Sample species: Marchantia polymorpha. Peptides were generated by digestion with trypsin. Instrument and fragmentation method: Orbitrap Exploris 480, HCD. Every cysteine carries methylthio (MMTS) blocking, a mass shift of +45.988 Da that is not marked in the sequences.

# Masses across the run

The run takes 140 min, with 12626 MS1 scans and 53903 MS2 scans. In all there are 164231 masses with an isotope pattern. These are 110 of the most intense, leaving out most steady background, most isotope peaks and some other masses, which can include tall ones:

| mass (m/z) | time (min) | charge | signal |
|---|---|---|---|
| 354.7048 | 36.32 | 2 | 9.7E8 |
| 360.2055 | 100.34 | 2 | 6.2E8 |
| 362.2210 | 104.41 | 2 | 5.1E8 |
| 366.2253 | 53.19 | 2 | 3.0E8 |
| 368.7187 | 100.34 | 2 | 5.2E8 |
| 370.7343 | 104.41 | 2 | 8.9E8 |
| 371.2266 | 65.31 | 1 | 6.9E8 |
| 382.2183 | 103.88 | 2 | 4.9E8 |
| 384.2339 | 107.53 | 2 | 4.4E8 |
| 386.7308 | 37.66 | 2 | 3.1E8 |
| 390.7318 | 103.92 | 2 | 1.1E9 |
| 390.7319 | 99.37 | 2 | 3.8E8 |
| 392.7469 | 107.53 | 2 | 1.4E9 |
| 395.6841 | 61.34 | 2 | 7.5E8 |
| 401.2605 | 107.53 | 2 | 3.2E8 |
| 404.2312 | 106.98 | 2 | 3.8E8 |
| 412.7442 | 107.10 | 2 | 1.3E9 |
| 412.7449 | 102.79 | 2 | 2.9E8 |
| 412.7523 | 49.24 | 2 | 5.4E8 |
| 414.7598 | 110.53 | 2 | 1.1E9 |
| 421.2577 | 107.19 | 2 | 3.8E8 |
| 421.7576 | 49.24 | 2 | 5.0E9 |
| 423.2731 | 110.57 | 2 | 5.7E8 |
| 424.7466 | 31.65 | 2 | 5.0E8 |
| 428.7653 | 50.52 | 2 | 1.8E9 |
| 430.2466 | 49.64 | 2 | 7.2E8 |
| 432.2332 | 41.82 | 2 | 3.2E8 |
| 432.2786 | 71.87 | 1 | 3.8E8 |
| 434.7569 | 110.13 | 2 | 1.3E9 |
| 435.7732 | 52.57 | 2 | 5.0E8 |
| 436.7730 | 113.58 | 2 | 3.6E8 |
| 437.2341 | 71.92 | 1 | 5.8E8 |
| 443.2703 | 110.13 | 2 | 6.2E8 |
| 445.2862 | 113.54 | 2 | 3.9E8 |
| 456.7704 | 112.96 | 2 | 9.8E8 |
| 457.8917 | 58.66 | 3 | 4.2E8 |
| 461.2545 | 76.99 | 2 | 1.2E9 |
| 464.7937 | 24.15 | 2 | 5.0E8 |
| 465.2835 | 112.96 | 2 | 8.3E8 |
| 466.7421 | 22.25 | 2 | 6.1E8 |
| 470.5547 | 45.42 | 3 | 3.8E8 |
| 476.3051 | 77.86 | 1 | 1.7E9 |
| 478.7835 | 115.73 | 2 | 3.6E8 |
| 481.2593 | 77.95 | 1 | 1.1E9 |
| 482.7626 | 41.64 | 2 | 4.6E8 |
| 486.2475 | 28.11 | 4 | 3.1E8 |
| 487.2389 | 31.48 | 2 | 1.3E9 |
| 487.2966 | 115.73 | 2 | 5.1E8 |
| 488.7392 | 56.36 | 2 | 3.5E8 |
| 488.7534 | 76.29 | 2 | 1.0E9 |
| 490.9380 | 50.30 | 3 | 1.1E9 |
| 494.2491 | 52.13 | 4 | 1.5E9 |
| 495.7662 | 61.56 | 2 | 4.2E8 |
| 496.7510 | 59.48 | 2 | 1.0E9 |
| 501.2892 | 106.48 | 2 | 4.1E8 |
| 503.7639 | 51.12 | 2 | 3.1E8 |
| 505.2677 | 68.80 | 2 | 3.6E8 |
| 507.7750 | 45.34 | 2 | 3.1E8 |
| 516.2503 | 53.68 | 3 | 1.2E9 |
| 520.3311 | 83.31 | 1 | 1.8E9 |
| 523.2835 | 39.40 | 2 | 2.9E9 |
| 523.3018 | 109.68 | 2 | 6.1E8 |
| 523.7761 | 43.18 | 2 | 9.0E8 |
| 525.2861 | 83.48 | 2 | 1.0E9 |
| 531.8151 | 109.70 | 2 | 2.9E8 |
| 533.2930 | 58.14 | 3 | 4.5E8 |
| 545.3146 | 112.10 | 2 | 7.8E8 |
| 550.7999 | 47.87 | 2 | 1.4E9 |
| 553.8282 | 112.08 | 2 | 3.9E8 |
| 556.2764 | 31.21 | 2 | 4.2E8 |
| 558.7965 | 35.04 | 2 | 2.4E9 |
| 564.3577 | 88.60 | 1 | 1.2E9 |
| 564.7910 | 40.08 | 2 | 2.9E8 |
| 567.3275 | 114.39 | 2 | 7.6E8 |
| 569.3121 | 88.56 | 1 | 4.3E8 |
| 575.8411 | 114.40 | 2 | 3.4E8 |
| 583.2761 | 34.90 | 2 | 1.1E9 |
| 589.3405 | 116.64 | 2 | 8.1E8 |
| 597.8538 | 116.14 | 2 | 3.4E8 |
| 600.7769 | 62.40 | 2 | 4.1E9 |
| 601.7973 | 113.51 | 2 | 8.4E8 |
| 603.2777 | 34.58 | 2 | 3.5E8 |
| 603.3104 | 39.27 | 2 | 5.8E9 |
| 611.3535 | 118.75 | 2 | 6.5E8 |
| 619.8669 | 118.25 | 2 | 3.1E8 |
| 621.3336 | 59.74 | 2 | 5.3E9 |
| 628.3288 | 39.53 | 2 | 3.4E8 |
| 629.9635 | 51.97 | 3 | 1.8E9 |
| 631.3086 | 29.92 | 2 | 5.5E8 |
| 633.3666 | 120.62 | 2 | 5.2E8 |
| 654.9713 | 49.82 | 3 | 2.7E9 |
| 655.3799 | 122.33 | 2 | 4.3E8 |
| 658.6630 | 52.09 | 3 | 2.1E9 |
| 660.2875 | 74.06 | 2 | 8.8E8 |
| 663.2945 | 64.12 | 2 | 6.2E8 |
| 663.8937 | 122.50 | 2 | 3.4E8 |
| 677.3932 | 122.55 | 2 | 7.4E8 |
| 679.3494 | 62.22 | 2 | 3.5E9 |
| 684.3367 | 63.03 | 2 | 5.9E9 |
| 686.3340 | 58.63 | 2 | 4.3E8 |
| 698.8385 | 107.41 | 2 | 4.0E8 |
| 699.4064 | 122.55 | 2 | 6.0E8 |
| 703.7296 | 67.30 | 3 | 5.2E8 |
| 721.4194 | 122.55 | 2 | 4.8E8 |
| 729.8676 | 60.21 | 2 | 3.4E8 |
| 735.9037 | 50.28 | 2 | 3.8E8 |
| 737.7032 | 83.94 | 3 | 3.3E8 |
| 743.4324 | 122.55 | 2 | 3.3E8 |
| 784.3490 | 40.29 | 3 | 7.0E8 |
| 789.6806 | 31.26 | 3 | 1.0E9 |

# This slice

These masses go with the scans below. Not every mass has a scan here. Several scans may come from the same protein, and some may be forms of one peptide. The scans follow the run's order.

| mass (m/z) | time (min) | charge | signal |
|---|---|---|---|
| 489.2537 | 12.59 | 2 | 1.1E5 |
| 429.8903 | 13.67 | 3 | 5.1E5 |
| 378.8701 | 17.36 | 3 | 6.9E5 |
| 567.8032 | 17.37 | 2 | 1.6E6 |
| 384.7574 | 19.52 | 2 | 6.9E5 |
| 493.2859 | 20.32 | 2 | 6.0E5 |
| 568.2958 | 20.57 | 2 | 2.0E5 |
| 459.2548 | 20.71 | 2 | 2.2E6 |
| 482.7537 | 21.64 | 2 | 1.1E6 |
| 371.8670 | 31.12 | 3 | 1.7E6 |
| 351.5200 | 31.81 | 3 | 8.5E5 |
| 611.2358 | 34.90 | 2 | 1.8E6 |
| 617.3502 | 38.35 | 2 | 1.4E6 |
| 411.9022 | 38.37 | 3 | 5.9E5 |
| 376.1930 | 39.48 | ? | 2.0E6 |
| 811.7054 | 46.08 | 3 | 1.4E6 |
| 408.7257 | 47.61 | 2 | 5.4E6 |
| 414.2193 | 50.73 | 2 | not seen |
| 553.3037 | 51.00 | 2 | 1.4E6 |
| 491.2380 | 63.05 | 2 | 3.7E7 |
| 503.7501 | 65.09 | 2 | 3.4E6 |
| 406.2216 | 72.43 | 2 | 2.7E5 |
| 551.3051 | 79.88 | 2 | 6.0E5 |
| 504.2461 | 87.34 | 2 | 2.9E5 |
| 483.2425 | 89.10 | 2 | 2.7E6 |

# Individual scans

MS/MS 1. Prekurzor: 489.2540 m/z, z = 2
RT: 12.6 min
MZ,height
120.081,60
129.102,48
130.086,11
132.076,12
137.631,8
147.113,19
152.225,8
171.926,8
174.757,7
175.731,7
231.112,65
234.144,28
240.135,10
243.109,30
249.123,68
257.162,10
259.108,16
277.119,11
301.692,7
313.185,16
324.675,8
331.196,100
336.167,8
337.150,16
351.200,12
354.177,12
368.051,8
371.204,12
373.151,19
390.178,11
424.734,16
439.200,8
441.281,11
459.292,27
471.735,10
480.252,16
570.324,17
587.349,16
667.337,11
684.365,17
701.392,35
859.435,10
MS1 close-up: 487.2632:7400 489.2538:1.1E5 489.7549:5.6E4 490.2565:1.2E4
Matched peaks:
y1 147.11
y2 234.14
y3 331.20
y4 459.29
y5 587.35
y6 701.39
y6^2 351.20
y7^2 424.73
b2 277.12
y1-H2O 129.10
y1-NH3 130.09
y3-H2O 313.19
y4-H2O 441.28
y5-NH3 570.32
y6-NH3 684.37
b2-H2O 259.11
b3-H2O 373.15
a2 249.12
precursor-H2O^2 480.25
int NQ 243.11
int QK 257.16
int NQK 371.20
int FNQ 390.18
immonium F 120.08
Possible identities:
1. EFNQKPSK (very high, 99%)
Source protein: SEC7 domain-containing protein (Mp_7g11590, A0AAF6BYG9)

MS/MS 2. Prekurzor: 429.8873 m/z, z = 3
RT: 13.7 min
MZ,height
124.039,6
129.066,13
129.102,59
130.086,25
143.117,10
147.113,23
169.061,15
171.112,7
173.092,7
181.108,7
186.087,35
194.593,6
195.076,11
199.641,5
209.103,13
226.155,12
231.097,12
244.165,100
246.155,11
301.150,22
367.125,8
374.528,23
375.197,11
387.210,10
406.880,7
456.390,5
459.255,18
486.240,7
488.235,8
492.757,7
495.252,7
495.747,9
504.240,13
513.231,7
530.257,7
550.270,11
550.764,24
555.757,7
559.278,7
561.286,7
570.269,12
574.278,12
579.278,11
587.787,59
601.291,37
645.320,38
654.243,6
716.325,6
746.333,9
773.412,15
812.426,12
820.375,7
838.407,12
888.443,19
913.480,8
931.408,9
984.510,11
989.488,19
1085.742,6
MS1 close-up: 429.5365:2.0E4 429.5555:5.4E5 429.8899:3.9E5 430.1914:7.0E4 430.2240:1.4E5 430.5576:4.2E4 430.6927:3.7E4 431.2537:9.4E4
Matched peaks:
y1 147.11
y2 244.17
y4 459.26
y5 574.28
y6 645.32
y7 773.41
y7^2 387.21
y8 888.44
y9 989.49
y9^2 495.25
y10^2 559.28
y11^2 587.79
b2 171.11
y1-H2O 129.10
y1-NH3 130.09
y2-H2O 226.16
y9-H2O^2 486.24
y10-H2O^2 550.27
y10-NH3^2 550.76
y11-NH3^2 579.28
a2 143.12
int GQ 186.09
Possible identities:
1. IGQTDKADSQPK (very high, 99%)
Source protein: Uncharacterized protein (AXG93_942s1090, A0A176WEB0)

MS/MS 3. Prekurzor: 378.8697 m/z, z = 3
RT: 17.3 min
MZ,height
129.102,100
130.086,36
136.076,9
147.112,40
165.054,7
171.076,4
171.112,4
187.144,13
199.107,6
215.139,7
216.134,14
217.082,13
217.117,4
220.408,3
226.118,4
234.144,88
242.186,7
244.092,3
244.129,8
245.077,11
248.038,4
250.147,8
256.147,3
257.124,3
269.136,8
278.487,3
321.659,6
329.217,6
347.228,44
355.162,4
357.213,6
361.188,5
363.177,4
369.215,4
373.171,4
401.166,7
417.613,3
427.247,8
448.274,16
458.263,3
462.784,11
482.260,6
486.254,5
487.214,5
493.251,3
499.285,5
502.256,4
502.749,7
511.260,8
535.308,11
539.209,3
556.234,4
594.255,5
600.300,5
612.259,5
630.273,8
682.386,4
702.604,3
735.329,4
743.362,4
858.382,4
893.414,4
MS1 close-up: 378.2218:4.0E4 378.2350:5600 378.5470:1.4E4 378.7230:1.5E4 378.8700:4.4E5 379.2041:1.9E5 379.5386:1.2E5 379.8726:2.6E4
Matched peaks:
y1 147.11
y2 234.14
y3 347.23
y4 448.27
y5 535.31
y8 893.41
y9^2 511.26
b2 242.19
b3 357.21
b4 486.25
b5 600.30
y1-H2O 129.10
y1-NH3 130.09
y2-H2O 216.13
y2-NH3 217.12
y9-H2O^2 502.26
y9-NH3^2 502.75
a3 329.22
a4 458.26
int TL-CO 187.14
int TL 215.14
int DE-CO 217.08
int EN 244.09
int KD 244.13
int DE 245.08
int KDE-H2O 355.16
int KDE 373.17
int KDEN 487.21
Possible identities:
1. LKDENSTLSK (very high, 99%)
Source protein: SEC7 domain-containing protein (Mp_7g11590, A0AAF6BYG9)

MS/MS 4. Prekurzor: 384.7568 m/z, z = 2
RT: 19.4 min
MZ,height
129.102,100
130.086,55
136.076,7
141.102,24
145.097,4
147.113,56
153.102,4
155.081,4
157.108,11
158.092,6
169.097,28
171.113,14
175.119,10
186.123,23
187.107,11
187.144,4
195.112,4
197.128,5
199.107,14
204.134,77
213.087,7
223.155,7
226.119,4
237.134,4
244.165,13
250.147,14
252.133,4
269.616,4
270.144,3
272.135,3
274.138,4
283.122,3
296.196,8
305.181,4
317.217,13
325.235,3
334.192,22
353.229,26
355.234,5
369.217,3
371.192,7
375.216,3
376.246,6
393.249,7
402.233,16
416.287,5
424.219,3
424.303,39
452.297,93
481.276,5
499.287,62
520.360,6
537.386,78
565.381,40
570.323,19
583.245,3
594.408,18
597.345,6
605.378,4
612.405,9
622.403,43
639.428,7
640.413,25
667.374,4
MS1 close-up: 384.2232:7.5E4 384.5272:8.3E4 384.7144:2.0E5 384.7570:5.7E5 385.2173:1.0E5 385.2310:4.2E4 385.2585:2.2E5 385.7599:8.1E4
Matched peaks:
y1 147.11
y2 204.13
y3 317.22
y4 416.29
y6 612.41
b3 353.23
b4 452.30
b5 565.38
b6 622.40
y1-H2O 129.10
y1-NH3 130.09
y2-H2O 186.12
y2-NH3 187.11
b2-NH3 237.13
b6-NH3 605.38
a3 325.24
a4 424.30
a5 537.39
a6 594.41
precursor-NH3^2 376.25
int PVV 296.20
Possible identities:
1. RPVVIGK (very high, 99%)
Source protein: dihydrolipoyllysine-residue succinyltransferase (AXG93_3426s1290, A0A176VF59)

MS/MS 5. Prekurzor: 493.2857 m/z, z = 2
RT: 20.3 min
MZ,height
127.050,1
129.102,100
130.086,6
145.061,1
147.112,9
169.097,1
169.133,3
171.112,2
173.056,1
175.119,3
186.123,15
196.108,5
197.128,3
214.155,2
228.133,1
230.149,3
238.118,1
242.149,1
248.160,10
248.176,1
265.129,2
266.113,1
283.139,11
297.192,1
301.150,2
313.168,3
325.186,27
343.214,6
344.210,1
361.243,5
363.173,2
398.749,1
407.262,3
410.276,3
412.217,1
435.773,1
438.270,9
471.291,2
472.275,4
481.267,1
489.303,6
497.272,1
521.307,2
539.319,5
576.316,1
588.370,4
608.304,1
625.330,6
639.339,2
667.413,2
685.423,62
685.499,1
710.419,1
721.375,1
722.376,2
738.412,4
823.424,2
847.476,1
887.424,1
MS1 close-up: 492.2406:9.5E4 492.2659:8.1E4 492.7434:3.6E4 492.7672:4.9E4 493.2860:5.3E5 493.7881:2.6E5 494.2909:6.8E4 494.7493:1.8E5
Matched peaks:
y1 147.11
y2 248.16
y3 361.24
y4 489.30
y5 588.37
y6 685.42
y6^2 343.21
y7^2 407.26
y8^2 435.77
b2 173.06
b3 301.15
b5 497.27
b6 625.33
b6^2 313.17
b7 738.41
y1-H2O 129.10
y1-NH3 130.09
y2-H2O 230.15
y4-H2O 471.29
y4-NH3 472.28
y6-H2O 667.41
y7-NH3^2 398.75
b3-H2O 283.14
b6-NH3 608.30
a2 145.06
a7 710.42
int PV-CO 169.13
int GK 186.12
int PV 197.13
int QI-CO 214.16
int VQ 228.13
int QI 242.15
int PVQ 325.19
int PVQI 438.27
int PVQIT 539.32
Possible identities:
1. DGKPVQITK (very high, 99%)
Source protein: Pyruvate kinase (AXG93_4080s1050, A0A176VWU9)

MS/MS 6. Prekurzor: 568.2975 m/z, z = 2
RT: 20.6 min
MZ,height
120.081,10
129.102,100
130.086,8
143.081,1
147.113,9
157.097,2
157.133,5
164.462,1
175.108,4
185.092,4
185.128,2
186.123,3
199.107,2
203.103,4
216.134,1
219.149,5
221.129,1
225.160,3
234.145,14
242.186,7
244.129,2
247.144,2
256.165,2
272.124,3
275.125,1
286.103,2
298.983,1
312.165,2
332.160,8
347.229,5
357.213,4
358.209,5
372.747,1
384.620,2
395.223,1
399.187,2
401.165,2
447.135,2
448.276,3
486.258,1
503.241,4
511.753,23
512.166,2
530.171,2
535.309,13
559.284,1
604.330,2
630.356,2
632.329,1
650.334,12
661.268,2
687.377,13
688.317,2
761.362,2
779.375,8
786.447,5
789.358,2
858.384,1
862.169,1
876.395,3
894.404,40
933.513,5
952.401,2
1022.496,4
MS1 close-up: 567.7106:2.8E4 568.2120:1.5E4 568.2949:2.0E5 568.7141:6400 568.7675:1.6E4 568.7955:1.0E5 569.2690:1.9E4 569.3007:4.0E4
Compared with scan 3, the neutral mass is about 0.99 Da heavier. Recurring here: scan 3's b2, b3, b4, y1, y2, y3, y4 and y5. Moved by the same mass, divided by the ion's charge: scan 3's y8 to 894.40, y9^2 to 511.75.
Matched peaks:
y1 147.11
y2 234.15
y3 347.23
y4 448.28
y5 535.31
y6 650.33
y7 779.38
y8 894.40
y9 1022.50
y9^2 511.75
b2 242.19
b3 357.21
b4 486.26
b6 688.32
b7 789.36
y1-H2O 129.10
y1-NH3 130.09
y2-H2O 216.13
y6-H2O 632.33
y7-H2O 761.36
y8-H2O 876.40
y9-NH3^2 503.24
b2-NH3 225.16
precursor-H2O^2 559.28
int KD 244.13
int DEN(deam)S 447.14
Possible identities:
1. LKDEN(deam)STLSK (high, 90%)
Source protein: SEC7 domain-containing protein (Mp_7g11590, A0AAF6BYG9)

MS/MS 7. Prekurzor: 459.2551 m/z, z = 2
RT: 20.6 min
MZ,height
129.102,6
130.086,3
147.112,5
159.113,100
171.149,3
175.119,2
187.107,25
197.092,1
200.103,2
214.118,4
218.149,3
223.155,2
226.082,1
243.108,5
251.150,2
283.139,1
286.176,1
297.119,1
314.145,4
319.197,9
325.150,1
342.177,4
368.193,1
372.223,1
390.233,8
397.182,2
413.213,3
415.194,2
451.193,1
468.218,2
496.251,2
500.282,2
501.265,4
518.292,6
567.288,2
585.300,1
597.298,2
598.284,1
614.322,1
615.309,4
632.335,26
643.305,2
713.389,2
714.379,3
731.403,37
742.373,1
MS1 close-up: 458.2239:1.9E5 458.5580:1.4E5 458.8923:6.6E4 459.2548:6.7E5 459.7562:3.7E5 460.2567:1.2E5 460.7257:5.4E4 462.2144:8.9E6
Matched peaks:
y1 147.11
y2 218.15
y3 319.20
y4 390.23
y5 518.29
y6 632.34
y7 731.40
b2 187.11
b3 286.18
y1-H2O 129.10
y1-NH3 130.09
y4-H2O 372.22
y5-H2O 500.28
y5-NH3 501.27
y6-H2O 614.32
y6-NH3 615.31
y7-H2O 713.39
y7-NH3 714.38
a2 159.11
int QA 200.10
int VN 214.12
int NQ 243.11
int NQA 314.15
int VNQ 342.18
int VNQA 413.21
int NQAT 415.19
Possible identities:
1. SVVNQATAK (very high, 99%)
Source protein: SEC7 domain-containing protein (Mp_7g11590, A0AAF6BYG9)

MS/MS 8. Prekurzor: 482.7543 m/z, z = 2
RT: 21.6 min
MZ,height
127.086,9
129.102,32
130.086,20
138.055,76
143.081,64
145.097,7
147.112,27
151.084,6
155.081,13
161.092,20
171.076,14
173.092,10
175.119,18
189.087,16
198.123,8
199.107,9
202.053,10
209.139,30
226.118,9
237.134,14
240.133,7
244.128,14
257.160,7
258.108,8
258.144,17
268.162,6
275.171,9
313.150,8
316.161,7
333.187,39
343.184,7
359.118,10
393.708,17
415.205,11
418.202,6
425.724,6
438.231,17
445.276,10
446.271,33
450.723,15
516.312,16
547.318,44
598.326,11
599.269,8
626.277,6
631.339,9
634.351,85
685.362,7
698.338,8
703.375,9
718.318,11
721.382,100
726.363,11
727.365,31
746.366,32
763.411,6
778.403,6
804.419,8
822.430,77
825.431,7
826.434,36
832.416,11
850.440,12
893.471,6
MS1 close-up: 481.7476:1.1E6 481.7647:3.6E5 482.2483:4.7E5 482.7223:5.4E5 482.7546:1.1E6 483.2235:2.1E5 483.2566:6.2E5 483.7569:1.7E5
Matched peaks:
y1 175.12
y3 333.19
y4 446.27
y5 547.32
y6 634.35
y7 721.38
y8 822.43
y9 893.47
b2 143.08
b3 244.13
y3-NH3 316.16
y7-H2O 703.38
y8-H2O 804.42
y9-H2O^2 438.23
b3-H2O 226.12
b4-H2O 313.15
int AT-CO 145.10
int AT-H2O 155.08
int TS-CO 161.09
int TS-H2O 171.08
int AT 173.09
int TS 189.09
Possible identities:
1. AATSSTLGTR (very high, 99%)
Source protein: COV1-like protein (Mp_7g00390, A0AAF6BUQ5)
Probably mixed in: AM(ox)DDAGLQK [z=2] - y1 147.11, y2 275.17, y4 445.28, y5 516.31, y6 631.34, y7 746.37

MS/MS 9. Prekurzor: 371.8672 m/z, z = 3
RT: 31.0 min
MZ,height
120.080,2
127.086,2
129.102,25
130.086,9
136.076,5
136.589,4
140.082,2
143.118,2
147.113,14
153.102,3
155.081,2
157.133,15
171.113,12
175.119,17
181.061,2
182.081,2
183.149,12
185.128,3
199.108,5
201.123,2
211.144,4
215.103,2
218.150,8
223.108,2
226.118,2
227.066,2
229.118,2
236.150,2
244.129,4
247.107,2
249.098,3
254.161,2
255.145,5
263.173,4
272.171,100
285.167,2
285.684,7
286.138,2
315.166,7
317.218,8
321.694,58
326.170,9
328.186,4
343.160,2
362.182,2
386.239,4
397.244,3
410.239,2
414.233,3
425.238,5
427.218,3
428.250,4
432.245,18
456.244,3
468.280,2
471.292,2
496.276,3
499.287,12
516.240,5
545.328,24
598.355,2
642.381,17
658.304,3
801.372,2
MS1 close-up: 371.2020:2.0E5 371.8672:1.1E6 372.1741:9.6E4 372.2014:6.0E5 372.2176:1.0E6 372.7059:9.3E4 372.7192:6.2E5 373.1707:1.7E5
Matched peaks:
y1 175.12
y2 272.17
y2^2 136.59
y4 516.24
y7 801.37
b2 185.13
b4 428.25
b5 499.29
b6 598.36
y2-H2O 254.16
y2-NH3 255.15
b4-H2O 410.24
a2 157.13
a5 471.29
int DAV 286.14
int KDA 315.17
int KDAV 414.23
Possible identities:
1. AIKDAVEDPR (very high, 99%)
Source protein: dihydrolipoyllysine-residue succinyltransferase (AXG93_3426s1290, A0A176VF59)
Probably mixed in: TPIDVAK [z=2] - y1 147.11, b2 199.11, y2 218.15, y3 317.22, b4 427.22, y4 432.25, y5 545.33, y6 642.38

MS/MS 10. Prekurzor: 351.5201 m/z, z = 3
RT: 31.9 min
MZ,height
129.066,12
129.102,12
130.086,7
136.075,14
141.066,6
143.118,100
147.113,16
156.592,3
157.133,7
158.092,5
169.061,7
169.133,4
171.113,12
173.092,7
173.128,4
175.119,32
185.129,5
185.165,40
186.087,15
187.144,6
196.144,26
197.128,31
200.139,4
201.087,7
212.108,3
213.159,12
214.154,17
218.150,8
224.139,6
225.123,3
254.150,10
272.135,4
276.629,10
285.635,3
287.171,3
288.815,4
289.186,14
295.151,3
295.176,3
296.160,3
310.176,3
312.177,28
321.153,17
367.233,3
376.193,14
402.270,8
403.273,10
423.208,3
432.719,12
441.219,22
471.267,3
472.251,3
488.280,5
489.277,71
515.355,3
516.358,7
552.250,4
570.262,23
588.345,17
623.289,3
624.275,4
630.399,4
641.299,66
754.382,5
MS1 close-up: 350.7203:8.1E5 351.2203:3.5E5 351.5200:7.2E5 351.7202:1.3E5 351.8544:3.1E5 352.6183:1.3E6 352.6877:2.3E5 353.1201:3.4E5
Matched peaks:
y1 175.12
y2 312.18
y2^2 156.59
y3 441.22
y4 570.26
y4^2 285.64
y5 641.30
y5^2 321.15
y6 754.38
b2 171.11
y1-NH3 158.09
y2-NH3 295.15
y3-H2O 423.21
y3-H2O^2 212.11
y4-H2O 552.25
y4-H2O^2 276.63
y5-H2O 623.29
y5-NH3 624.28
y7-H2O^2 432.72
a2 143.12
int IA-CO 157.13
int AE-CO 173.09
int IA 185.13
int AE 201.09
Possible identities:
1. GLQIAEEHR (very high, 99%)
Source protein: Glycosyltransferase (Mp_6g15870, A0AAF6BSI2)

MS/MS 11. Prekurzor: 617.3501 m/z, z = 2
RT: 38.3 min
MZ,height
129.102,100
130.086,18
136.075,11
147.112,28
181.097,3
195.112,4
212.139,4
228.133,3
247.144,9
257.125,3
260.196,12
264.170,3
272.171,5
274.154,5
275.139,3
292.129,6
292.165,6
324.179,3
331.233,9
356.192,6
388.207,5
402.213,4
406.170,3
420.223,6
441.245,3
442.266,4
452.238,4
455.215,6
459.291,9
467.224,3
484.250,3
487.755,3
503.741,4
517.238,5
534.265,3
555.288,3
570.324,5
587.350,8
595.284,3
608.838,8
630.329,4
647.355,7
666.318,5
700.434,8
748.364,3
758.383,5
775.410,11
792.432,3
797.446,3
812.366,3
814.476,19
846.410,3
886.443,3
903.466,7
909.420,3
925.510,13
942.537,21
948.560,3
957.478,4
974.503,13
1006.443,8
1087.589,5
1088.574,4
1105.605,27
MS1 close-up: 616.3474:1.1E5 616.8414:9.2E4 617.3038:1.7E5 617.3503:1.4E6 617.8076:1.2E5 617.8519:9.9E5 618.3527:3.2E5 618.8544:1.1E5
Matched peaks:
y1 147.11
y2 260.20
y3 331.23
y4 459.29
y5 587.35
y6 700.43
y7 814.48
y8 942.54
y9 1105.61
b2 292.17
b3 420.22
b4 534.27
b5 647.36
b5^2 324.18
b6 775.41
b6^2 388.21
b7 903.47
b7^2 452.24
b8 974.50
b8^2 487.76
b9 1087.59
y1-H2O 129.10
y1-NH3 130.09
y4-NH3 442.27
y5-NH3 570.32
y7-NH3 797.45
y8-NH3 925.51
y9-NH3 1088.57
b2-H2O 274.15
b2-NH3 275.14
b3-H2O 402.21
b4-NH3 517.24
b5-NH3 630.33
b6-NH3 758.38
b7-NH3 886.44
b8-NH3 957.48
a2 264.17
precursor-NH3^2 608.84
int NL 228.13
int QQ 257.13
int YQ 292.13
int QNL 356.19
int YQN 406.17
int LQQA 441.25
int QNLQ 484.25
immonium Y 136.08
Possible identities:
1. KYQNLQQALK (very high, 99%)
Source protein: SEC7 domain-containing protein (Mp_7g11590, A0AAF6BYG9)

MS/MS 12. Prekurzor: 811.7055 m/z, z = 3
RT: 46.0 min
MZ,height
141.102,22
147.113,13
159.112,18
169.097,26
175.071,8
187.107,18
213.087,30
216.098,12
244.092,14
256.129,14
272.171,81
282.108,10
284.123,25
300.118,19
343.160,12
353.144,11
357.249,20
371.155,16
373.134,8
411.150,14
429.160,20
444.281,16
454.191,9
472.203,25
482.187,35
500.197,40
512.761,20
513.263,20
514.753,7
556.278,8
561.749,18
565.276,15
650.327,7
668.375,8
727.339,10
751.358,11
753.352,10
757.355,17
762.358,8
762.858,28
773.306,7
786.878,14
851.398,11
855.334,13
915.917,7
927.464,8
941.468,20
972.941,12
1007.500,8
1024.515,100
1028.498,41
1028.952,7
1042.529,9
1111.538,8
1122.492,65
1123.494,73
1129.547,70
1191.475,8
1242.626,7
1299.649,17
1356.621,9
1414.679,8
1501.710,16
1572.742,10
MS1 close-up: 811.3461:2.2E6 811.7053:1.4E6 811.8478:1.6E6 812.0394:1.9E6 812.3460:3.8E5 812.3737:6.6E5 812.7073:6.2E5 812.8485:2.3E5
Matched peaks:
y1 147.11
y3 357.25
y4 444.28
y6 668.38
y9 941.47
y10 1028.50
y10^2 514.75
y11 1129.55
y11^2 565.28
y12 1242.63
y13 1299.65
y13^2 650.33
y14 1414.68
y15 1501.71
y15^2 751.36
y16 1572.74
y16^2 786.88
y17^2 851.40
y18^2 915.92
y19^2 972.94
b2 187.11
b12 1191.48
y11-H2O 1111.54
b2-H2O 169.10
b3-H2O 256.13
b4-H2O 343.16
b5-NH3 472.20
a2 159.11
int NEE 373.13
Possible identities:
1. VSSSQNEEASDGITSEGSSHSPLK (very high, 99%)
Source protein: Uncharacterized protein (AXG93_961s1000, A0A176VRU1)

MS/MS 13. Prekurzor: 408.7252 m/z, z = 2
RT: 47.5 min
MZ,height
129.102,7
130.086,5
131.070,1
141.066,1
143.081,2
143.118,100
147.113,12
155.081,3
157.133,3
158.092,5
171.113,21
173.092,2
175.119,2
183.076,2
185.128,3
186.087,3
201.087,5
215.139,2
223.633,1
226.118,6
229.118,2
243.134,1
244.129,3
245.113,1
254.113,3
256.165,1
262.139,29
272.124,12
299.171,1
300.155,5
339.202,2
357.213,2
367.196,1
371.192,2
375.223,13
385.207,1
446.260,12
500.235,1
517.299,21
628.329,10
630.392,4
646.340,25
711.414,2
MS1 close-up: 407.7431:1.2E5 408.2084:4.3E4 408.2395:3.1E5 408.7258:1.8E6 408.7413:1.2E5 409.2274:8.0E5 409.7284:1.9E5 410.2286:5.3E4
Matched peaks:
y1 147.11
y2 262.14
y3 375.22
y4 446.26
y4^2 223.63
y5 517.30
y6 646.34
b2 171.11
b3 300.16
b4 371.19
y1-H2O 129.10
y1-NH3 130.09
y2-H2O 244.13
y2-NH3 245.11
y3-H2O 357.21
y6-H2O 628.33
a2 143.12
int AA 143.08
int AL-CO 157.13
int EA-CO 173.09
int EA-H2O 183.08
int AL 185.13
int EA 201.09
int LE-CO 215.14
int LD 229.12
int LE 243.13
int EAA-H2O 254.11
int AAL 256.17
int EAA 272.12
int LEAA 385.21
Possible identities:
1. GLEAALDK (very high, 99%)
Source protein: SEC7 domain-containing protein (Mp_7g11590, A0AAF6BYG9)

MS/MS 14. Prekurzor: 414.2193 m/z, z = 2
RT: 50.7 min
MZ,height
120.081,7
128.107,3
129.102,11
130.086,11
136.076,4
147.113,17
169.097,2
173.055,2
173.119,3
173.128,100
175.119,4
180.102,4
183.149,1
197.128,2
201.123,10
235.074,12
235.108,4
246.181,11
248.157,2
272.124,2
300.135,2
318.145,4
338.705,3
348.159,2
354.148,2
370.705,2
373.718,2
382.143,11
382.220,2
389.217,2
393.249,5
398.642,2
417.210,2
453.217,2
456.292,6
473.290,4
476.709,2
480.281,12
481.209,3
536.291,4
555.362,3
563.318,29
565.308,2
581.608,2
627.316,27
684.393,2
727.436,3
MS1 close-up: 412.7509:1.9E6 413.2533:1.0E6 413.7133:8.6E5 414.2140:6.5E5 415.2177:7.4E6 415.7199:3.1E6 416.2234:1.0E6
Matched peaks:
y1 147.11
y2 246.18
y3 393.25
y4 480.28
y5 627.32
y6^2 370.71
b2 201.12
b3 348.16
y1-H2O 129.10
y1-NH3 130.09
y5-CH4SO 563.32
y6-CH4SO^2 338.71
a2 173.13
precursor-CH4SO^2 382.22
int M(ox)S 235.07
int SF 235.11
int M(ox)SF 382.14
int M(ox)SFV 481.21
immonium F 120.08
Possible identities:
1. SLM(ox)SFVK (very high, 99%)
Source protein: Glycosyltransferase (Mp_6g15870, A0AAF6BSI2)

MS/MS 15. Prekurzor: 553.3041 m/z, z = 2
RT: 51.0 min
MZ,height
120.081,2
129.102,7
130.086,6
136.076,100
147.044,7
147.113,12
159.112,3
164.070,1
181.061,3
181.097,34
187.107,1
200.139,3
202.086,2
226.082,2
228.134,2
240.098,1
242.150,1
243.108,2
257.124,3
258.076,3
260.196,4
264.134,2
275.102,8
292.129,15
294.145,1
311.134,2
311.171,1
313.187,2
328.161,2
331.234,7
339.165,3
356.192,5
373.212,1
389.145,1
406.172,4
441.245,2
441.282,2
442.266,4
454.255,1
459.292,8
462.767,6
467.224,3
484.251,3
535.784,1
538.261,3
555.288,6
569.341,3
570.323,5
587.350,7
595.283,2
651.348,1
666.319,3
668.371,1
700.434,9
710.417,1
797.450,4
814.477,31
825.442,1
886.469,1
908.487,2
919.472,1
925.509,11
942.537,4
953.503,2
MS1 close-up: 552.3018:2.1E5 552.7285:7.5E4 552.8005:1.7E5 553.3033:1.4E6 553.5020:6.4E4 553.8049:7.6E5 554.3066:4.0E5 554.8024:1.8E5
Compared with scan 11, this peptide measures about 128.09 Da lighter. The peaks in common include scan 11's y1, y2, y3, y4, y5, y6, y7 and y8. Moved by the same mass: scan 11's b3 to 292.13 (b2 here), b4 to 406.17 (b3 here).
Matched peaks:
y1 147.11
y2 260.20
y3 331.23
y4 459.29
y5 587.35
y6 700.43
y7 814.48
y8 942.54
b2 292.13
b3 406.17
y1-H2O 129.10
y1-NH3 130.09
y4-H2O 441.28
y4-NH3 442.27
y5-NH3 570.32
y7-NH3 797.45
y8-NH3 925.51
b2-NH3 275.10
b3-NH3 389.15
a2 264.13
int NL-CO 200.14
int NL 228.13
int LQ 242.15
int QN 243.11
int QQ 257.12
int QAL 313.19
int QQA 328.16
int QNL 356.19
int LQQA 441.25
int QNLQ 484.25
immonium Y 136.08
Possible identities:
1. YQNLQQALK (very high, 99%)
Source protein: SEC7 domain-containing protein (Mp_7g11590, A0AAF6BYG9)

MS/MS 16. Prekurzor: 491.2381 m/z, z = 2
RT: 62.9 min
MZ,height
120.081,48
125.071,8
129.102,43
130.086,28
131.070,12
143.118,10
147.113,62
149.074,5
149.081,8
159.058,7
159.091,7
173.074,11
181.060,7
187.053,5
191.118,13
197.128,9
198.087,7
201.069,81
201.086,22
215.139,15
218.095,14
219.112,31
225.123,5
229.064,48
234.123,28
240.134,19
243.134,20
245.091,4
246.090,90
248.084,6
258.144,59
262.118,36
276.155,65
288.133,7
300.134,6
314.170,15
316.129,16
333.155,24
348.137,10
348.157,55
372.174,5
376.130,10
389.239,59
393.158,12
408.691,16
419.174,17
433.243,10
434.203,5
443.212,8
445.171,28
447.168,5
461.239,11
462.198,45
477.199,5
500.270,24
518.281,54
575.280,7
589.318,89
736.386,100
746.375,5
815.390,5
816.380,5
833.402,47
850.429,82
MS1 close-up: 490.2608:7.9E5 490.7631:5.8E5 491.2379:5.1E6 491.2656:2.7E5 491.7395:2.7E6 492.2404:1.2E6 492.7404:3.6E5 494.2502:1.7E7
Matched peaks:
y1 147.11
y2 276.16
y3 389.24
y4 518.28
y5 589.32
y6 736.39
y7 850.43
b2 246.09
b3 393.16
y1-H2O 129.10
y1-NH3 130.09
y2-H2O 258.14
y4-H2O 500.27
y7-NH3 833.40
b2-NH3 229.06
b3-NH3 376.13
b4-NH3 447.17
a2 218.10
int FA-CO 191.12
int AE 201.09
int EI-CO 215.14
int FA 219.11
int EI-H2O 225.12
int NF-CO 234.12
int EI 243.13
int NF 262.12
int AEI 314.17
int NFA 333.16
int FAE 348.16
int EIE 372.17
int AEIE 443.21
int FAEI 461.24
int NFAE 462.20
immonium F 120.08
Possible identities:
1. MNFAEIEK (very high, 99%)
Source protein: dihydrolipoyllysine-residue succinyltransferase (AXG93_3426s1290, A0A176VF59)

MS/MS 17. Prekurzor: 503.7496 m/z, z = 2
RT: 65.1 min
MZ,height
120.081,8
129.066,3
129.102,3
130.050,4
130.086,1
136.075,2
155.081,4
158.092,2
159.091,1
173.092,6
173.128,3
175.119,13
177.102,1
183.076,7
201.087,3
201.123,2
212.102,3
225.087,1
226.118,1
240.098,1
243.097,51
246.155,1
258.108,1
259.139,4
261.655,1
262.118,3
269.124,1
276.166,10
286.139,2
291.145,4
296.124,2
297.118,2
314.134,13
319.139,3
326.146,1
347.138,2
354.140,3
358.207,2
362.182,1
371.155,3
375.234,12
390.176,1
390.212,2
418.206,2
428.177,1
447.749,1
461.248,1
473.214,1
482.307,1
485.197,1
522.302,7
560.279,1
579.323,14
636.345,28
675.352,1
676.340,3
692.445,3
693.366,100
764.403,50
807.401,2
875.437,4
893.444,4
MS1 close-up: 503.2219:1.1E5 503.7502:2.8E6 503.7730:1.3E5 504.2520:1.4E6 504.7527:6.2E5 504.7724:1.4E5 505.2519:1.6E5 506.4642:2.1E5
Matched peaks:
y1 175.12
y2 276.17
y3 375.23
y4 522.30
y5 579.32
y6 636.35
y7 693.37
y8 764.40
y9 893.44
b2 243.10
b3 314.13
b4 371.16
b5 428.18
b6 485.20
y1-NH3 158.09
y2-NH3 259.14
y3-NH3 358.21
y7-H2O 675.35
y7-NH3 676.34
y9-H2O 875.44
b2-H2O 225.09
b3-H2O 296.12
a3 286.14
int AG 129.07
int EA-CO 173.09
int VT-CO 173.13
int EA-H2O 183.08
int EA 201.09
int VT 201.12
int EAG-H2O 240.10
int EAG 258.11
int GGF 262.12
int GGGF 319.14
immonium F 120.08
Possible identities:
1. (ac)-AEAGGGFVTR (very high, 99%)
Source protein: SEC7 domain-containing protein (Mp_7g11590, A0AAF6BYG9)

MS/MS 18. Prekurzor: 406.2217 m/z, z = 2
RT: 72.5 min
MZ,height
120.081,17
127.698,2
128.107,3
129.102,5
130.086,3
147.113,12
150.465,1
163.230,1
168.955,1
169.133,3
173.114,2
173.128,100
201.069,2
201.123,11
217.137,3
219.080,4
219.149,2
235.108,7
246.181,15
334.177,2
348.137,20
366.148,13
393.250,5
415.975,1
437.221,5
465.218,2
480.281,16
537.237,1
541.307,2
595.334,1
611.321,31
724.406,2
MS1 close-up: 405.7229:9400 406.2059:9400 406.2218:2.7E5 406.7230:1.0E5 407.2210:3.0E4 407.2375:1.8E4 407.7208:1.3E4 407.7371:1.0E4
Relative to scan 14, the neutral mass is about 16.00 Da lighter. Recurring here: scan 14's b2, y1, y2, y3 and y4. Shifted by that mass: that scan's y5 to 611.32.
Matched peaks:
y1 147.11
y2 246.18
y3 393.25
y4 480.28
y5 611.32
y6 724.41
b2 201.12
y1-H2O 129.10
y1-NH3 130.09
a2 173.13
int MS-H2O 201.07
int MS 219.08
int SF 235.11
int SFV 334.18
int MSF-H2O 348.14
int MSF 366.15
int MSFV 465.22
immonium F 120.08
Possible identities:
1. SLMSFVK (very high, 99%)
Source protein: Glycosyltransferase (Mp_6g15870, A0AAF6BSI2)

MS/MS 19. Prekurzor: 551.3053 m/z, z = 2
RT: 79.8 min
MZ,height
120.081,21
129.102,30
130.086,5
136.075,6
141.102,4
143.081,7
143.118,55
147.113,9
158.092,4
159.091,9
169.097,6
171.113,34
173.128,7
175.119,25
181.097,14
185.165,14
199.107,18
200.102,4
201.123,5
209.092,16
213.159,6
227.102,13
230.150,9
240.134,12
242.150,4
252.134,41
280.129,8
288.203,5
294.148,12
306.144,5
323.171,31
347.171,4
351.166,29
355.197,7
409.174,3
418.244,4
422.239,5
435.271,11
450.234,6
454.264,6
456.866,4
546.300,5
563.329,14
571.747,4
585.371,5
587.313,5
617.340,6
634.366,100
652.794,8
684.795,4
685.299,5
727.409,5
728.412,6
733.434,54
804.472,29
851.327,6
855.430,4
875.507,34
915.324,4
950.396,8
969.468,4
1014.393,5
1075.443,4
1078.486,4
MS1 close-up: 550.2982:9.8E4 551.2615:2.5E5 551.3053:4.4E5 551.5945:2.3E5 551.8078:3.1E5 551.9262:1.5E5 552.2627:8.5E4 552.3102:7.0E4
Matched peaks:
y1 175.12
y2 288.20
y3 435.27
y4 563.33
y5 634.37
y6 733.43
y7 804.47
y8 875.51
b2 227.10
y1-NH3 158.09
y3-NH3 418.24
y4-NH3 546.30
y5-NH3 617.34
b2-H2O 209.09
b3-H2O 280.13
b4-H2O 351.17
b5-H2O 450.23
a2 199.11
int PA-CO 141.10
int AA 143.08
int AV-CO 143.12
int PA 169.10
int AV 171.11
int AQ 200.10
int PAA 240.13
int AAV 242.15
int AQF 347.17
immonium F 120.08
Possible identities:
1. EPAAVAQFLR (very high, 99%)
Source protein: SEC7 domain-containing protein (Mp_7g11590, A0AAF6BYG9)

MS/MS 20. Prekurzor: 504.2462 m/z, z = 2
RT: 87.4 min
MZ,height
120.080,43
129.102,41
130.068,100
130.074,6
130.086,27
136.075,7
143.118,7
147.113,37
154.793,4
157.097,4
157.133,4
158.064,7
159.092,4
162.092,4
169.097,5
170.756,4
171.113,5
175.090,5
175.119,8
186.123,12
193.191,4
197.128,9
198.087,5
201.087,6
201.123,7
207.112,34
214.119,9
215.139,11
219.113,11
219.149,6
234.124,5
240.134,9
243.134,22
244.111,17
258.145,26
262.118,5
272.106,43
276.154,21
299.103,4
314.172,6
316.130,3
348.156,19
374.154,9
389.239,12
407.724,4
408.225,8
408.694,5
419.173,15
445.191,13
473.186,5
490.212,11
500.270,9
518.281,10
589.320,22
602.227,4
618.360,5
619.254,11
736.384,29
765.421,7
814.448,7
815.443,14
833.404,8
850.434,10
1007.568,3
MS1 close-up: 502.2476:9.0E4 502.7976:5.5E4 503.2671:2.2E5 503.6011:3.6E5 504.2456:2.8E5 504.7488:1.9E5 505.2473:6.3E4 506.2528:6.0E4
Compared with scan 16, this peptide measures about 26.02 Da heavier. Shared peaks include that scan's y1, y2, y3, y4, y5, y6 and y7. Shifted by that mass: scan 16's b2 to 272.11, b3 to 419.17.
Matched peaks:
y1 147.11
y2 276.15
y3 389.24
y4 518.28
y5 589.32
y6 736.38
y7 850.43
b1 158.06
b2 272.11
b3 419.17
b4 490.21
b5 619.25
y1-H2O 129.10
y1-NH3 130.09
y2-H2O 258.15
y4-H2O 500.27
y7-NH3 833.40
b4-NH3 473.19
b5-NH3 602.23
a1 130.07
a2 244.11
int AE 201.09
int EI-CO 215.14
int FA 219.11
int NF-CO 234.12
int EI 243.13
int NF 262.12
int AEI 314.17
int FAE 348.16
immonium F 120.08
Possible identities:
1. (+26)-MNFAEIEK (high, 90%)
Source protein: dihydrolipoyllysine-residue succinyltransferase (AXG93_3426s1290, A0A176VF59)

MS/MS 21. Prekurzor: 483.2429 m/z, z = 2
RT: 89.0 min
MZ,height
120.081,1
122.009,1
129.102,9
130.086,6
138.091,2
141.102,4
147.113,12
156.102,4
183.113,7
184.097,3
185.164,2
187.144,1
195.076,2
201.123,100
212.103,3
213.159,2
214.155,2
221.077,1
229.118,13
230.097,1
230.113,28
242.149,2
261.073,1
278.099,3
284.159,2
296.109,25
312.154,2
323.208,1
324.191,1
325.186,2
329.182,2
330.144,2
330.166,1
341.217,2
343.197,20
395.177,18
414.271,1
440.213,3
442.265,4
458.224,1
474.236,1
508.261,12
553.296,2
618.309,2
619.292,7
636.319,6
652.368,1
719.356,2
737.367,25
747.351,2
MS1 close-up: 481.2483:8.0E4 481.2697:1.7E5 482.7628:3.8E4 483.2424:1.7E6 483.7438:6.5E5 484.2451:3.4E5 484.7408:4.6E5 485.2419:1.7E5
Matched peaks:
y1 147.11
y2 296.11
y3 395.18
y4 508.26
y5 636.32
y6 737.37
b2 229.12
b3 330.17
b4 458.22
y1-H2O 129.10
y1-NH3 130.09
y2-H2O 278.10
y5-NH3 619.29
y6-H2O 719.36
b3-H2O 312.15
b4-H2O 440.21
b5-H2O 553.30
b6-H2O 652.37
a2 201.12
precursor-H2O^2 474.24
int IV-CO 185.16
int TQ-H2O 212.10
int IV 213.16
int QI-CO 214.16
int TQ 230.11
int QI 242.15
int LTQ-H2O 325.19
int QIV 341.22
int LTQ 343.20
int TQIV 442.27
Possible identities:
1. DLTQIVCK (very high, 99%)
Source protein: Uncharacterized protein (AXG93_942s1090, A0A176WEB0)

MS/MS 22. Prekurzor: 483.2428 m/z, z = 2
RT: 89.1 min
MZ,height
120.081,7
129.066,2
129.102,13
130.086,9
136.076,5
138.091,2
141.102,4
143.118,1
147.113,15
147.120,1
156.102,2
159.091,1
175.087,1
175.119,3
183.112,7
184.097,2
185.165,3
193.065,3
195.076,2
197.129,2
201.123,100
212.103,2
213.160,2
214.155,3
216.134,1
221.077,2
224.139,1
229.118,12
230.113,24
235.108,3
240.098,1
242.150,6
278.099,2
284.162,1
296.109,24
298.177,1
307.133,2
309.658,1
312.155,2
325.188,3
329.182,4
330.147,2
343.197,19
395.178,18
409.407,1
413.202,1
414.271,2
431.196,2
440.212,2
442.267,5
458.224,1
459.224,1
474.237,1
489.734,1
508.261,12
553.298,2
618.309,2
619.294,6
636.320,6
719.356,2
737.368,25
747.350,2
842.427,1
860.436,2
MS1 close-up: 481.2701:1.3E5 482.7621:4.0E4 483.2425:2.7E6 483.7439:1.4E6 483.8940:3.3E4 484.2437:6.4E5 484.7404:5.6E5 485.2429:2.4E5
The same precursor as scan 21 and at about the same time. Shared peaks include scan 21's b2, b4, y1, y2, y3, y4, y5 and y6.
Matched peaks:
y1 147.11
y2 296.11
y3 395.18
y4 508.26
y5 636.32
y6 737.37
b2 229.12
b4 458.22
y1-H2O 129.10
y1-NH3 130.09
y2-H2O 278.10
y5-NH3 619.29
y6-H2O 719.36
b3-H2O 312.16
b4-H2O 440.21
b5-H2O 553.30
a2 201.12
precursor-H2O^2 474.24
int IV-CO 185.17
int TQ-H2O 212.10
int IV 213.16
int QI-CO 214.16
int TQ 230.11
int QI 242.15
int LTQ-H2O 325.19
int LTQ 343.20
int TQIV 442.27
Possible identities:
1. DLTQIVCK (very high, 99%)
Source protein: Uncharacterized protein (AXG93_942s1090, A0A176WEB0)

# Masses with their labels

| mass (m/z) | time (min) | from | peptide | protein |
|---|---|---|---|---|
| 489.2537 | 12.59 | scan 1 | EFNQKPSK | SEC7 domain-containing protein (A0AAF6BYG9) |
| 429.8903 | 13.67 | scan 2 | IGQTDKADSQPK | Uncharacterized protein (A0A176WEB0) |
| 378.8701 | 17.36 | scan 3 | LKDENSTLSK | SEC7 domain-containing protein (A0AAF6BYG9) |
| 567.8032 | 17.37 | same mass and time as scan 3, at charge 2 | LKDENSTLSK | SEC7 domain-containing protein (A0AAF6BYG9) |
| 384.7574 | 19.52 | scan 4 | RPVVIGK | dihydrolipoyllysine-residue succinyltransferase (A0A176VF59) |
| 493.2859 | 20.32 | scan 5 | DGKPVQITK | Pyruvate kinase (A0A176VWU9) |
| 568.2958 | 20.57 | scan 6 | LKDEN(deam)STLSK | SEC7 domain-containing protein (A0AAF6BYG9) |
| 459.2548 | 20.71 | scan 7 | SVVNQATAK | SEC7 domain-containing protein (A0AAF6BYG9) |
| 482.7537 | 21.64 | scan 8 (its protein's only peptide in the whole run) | AATSSTLGTR | COV1-like protein (A0AAF6BUQ5) (rests on one peptide) |
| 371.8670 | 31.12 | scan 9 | AIKDAVEDPR | dihydrolipoyllysine-residue succinyltransferase (A0A176VF59) |
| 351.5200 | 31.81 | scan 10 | GLQIAEEHR | Glycosyltransferase (A0AAF6BSI2) |
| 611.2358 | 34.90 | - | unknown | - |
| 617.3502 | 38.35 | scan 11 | KYQNLQQALK | SEC7 domain-containing protein (A0AAF6BYG9) |
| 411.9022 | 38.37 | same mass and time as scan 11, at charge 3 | KYQNLQQALK | SEC7 domain-containing protein (A0AAF6BYG9) |
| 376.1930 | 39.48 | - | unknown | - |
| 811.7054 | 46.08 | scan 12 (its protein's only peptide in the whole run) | VSSSQNEEASDGITSEGSSHSPLK | Uncharacterized protein (A0A176VRU1) (rests on one peptide) |
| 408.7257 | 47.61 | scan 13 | GLEAALDK | SEC7 domain-containing protein (A0AAF6BYG9) |
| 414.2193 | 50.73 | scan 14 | SLM(ox)SFVK | Glycosyltransferase (A0AAF6BSI2) |
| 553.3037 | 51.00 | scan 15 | YQNLQQALK | SEC7 domain-containing protein (A0AAF6BYG9) |
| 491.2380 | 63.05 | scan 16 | MNFAEIEK | dihydrolipoyllysine-residue succinyltransferase (A0A176VF59) |
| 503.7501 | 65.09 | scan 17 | (ac)-AEAGGGFVTR | SEC7 domain-containing protein (A0AAF6BYG9) |
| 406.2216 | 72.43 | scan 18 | SLMSFVK | Glycosyltransferase (A0AAF6BSI2) |
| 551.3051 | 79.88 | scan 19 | EPAAVAQFLR | SEC7 domain-containing protein (A0AAF6BYG9) |
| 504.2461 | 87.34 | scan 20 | (+26)-MNFAEIEK | dihydrolipoyllysine-residue succinyltransferase (A0A176VF59) |
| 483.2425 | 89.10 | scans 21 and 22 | DLTQIVCK | Uncharacterized protein (A0A176WEB0) |

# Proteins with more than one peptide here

- Scans 1, 3, 6, 7, 11, 13, 15, 17 and 19: 8 peptides of SEC7 domain-containing protein (Mp_7g11590, A0AAF6BYG9). These scans cover residues 2-11, 24-33, 235-243, 326-333, 621-628, 642-651 and 795-804 of its 1835 residues.
- Scans 2, 21 and 22: 2 peptides of Uncharacterized protein (AXG93_942s1090, A0A176WEB0). These scans cover residues 117-124 and 132-143 of its 148 residues.
- Scans 4, 9, 16 and 20: 3 peptides of dihydrolipoyllysine-residue succinyltransferase (AXG93_3426s1290, A0A176VF59). These scans cover residues 353-360, 417-423 and 453-462 of its 468 residues.
- Scans 10, 14 and 18: 2 peptides of Glycosyltransferase (Mp_6g15870, A0AAF6BSI2). These scans cover residues 514-529 of its 535 residues.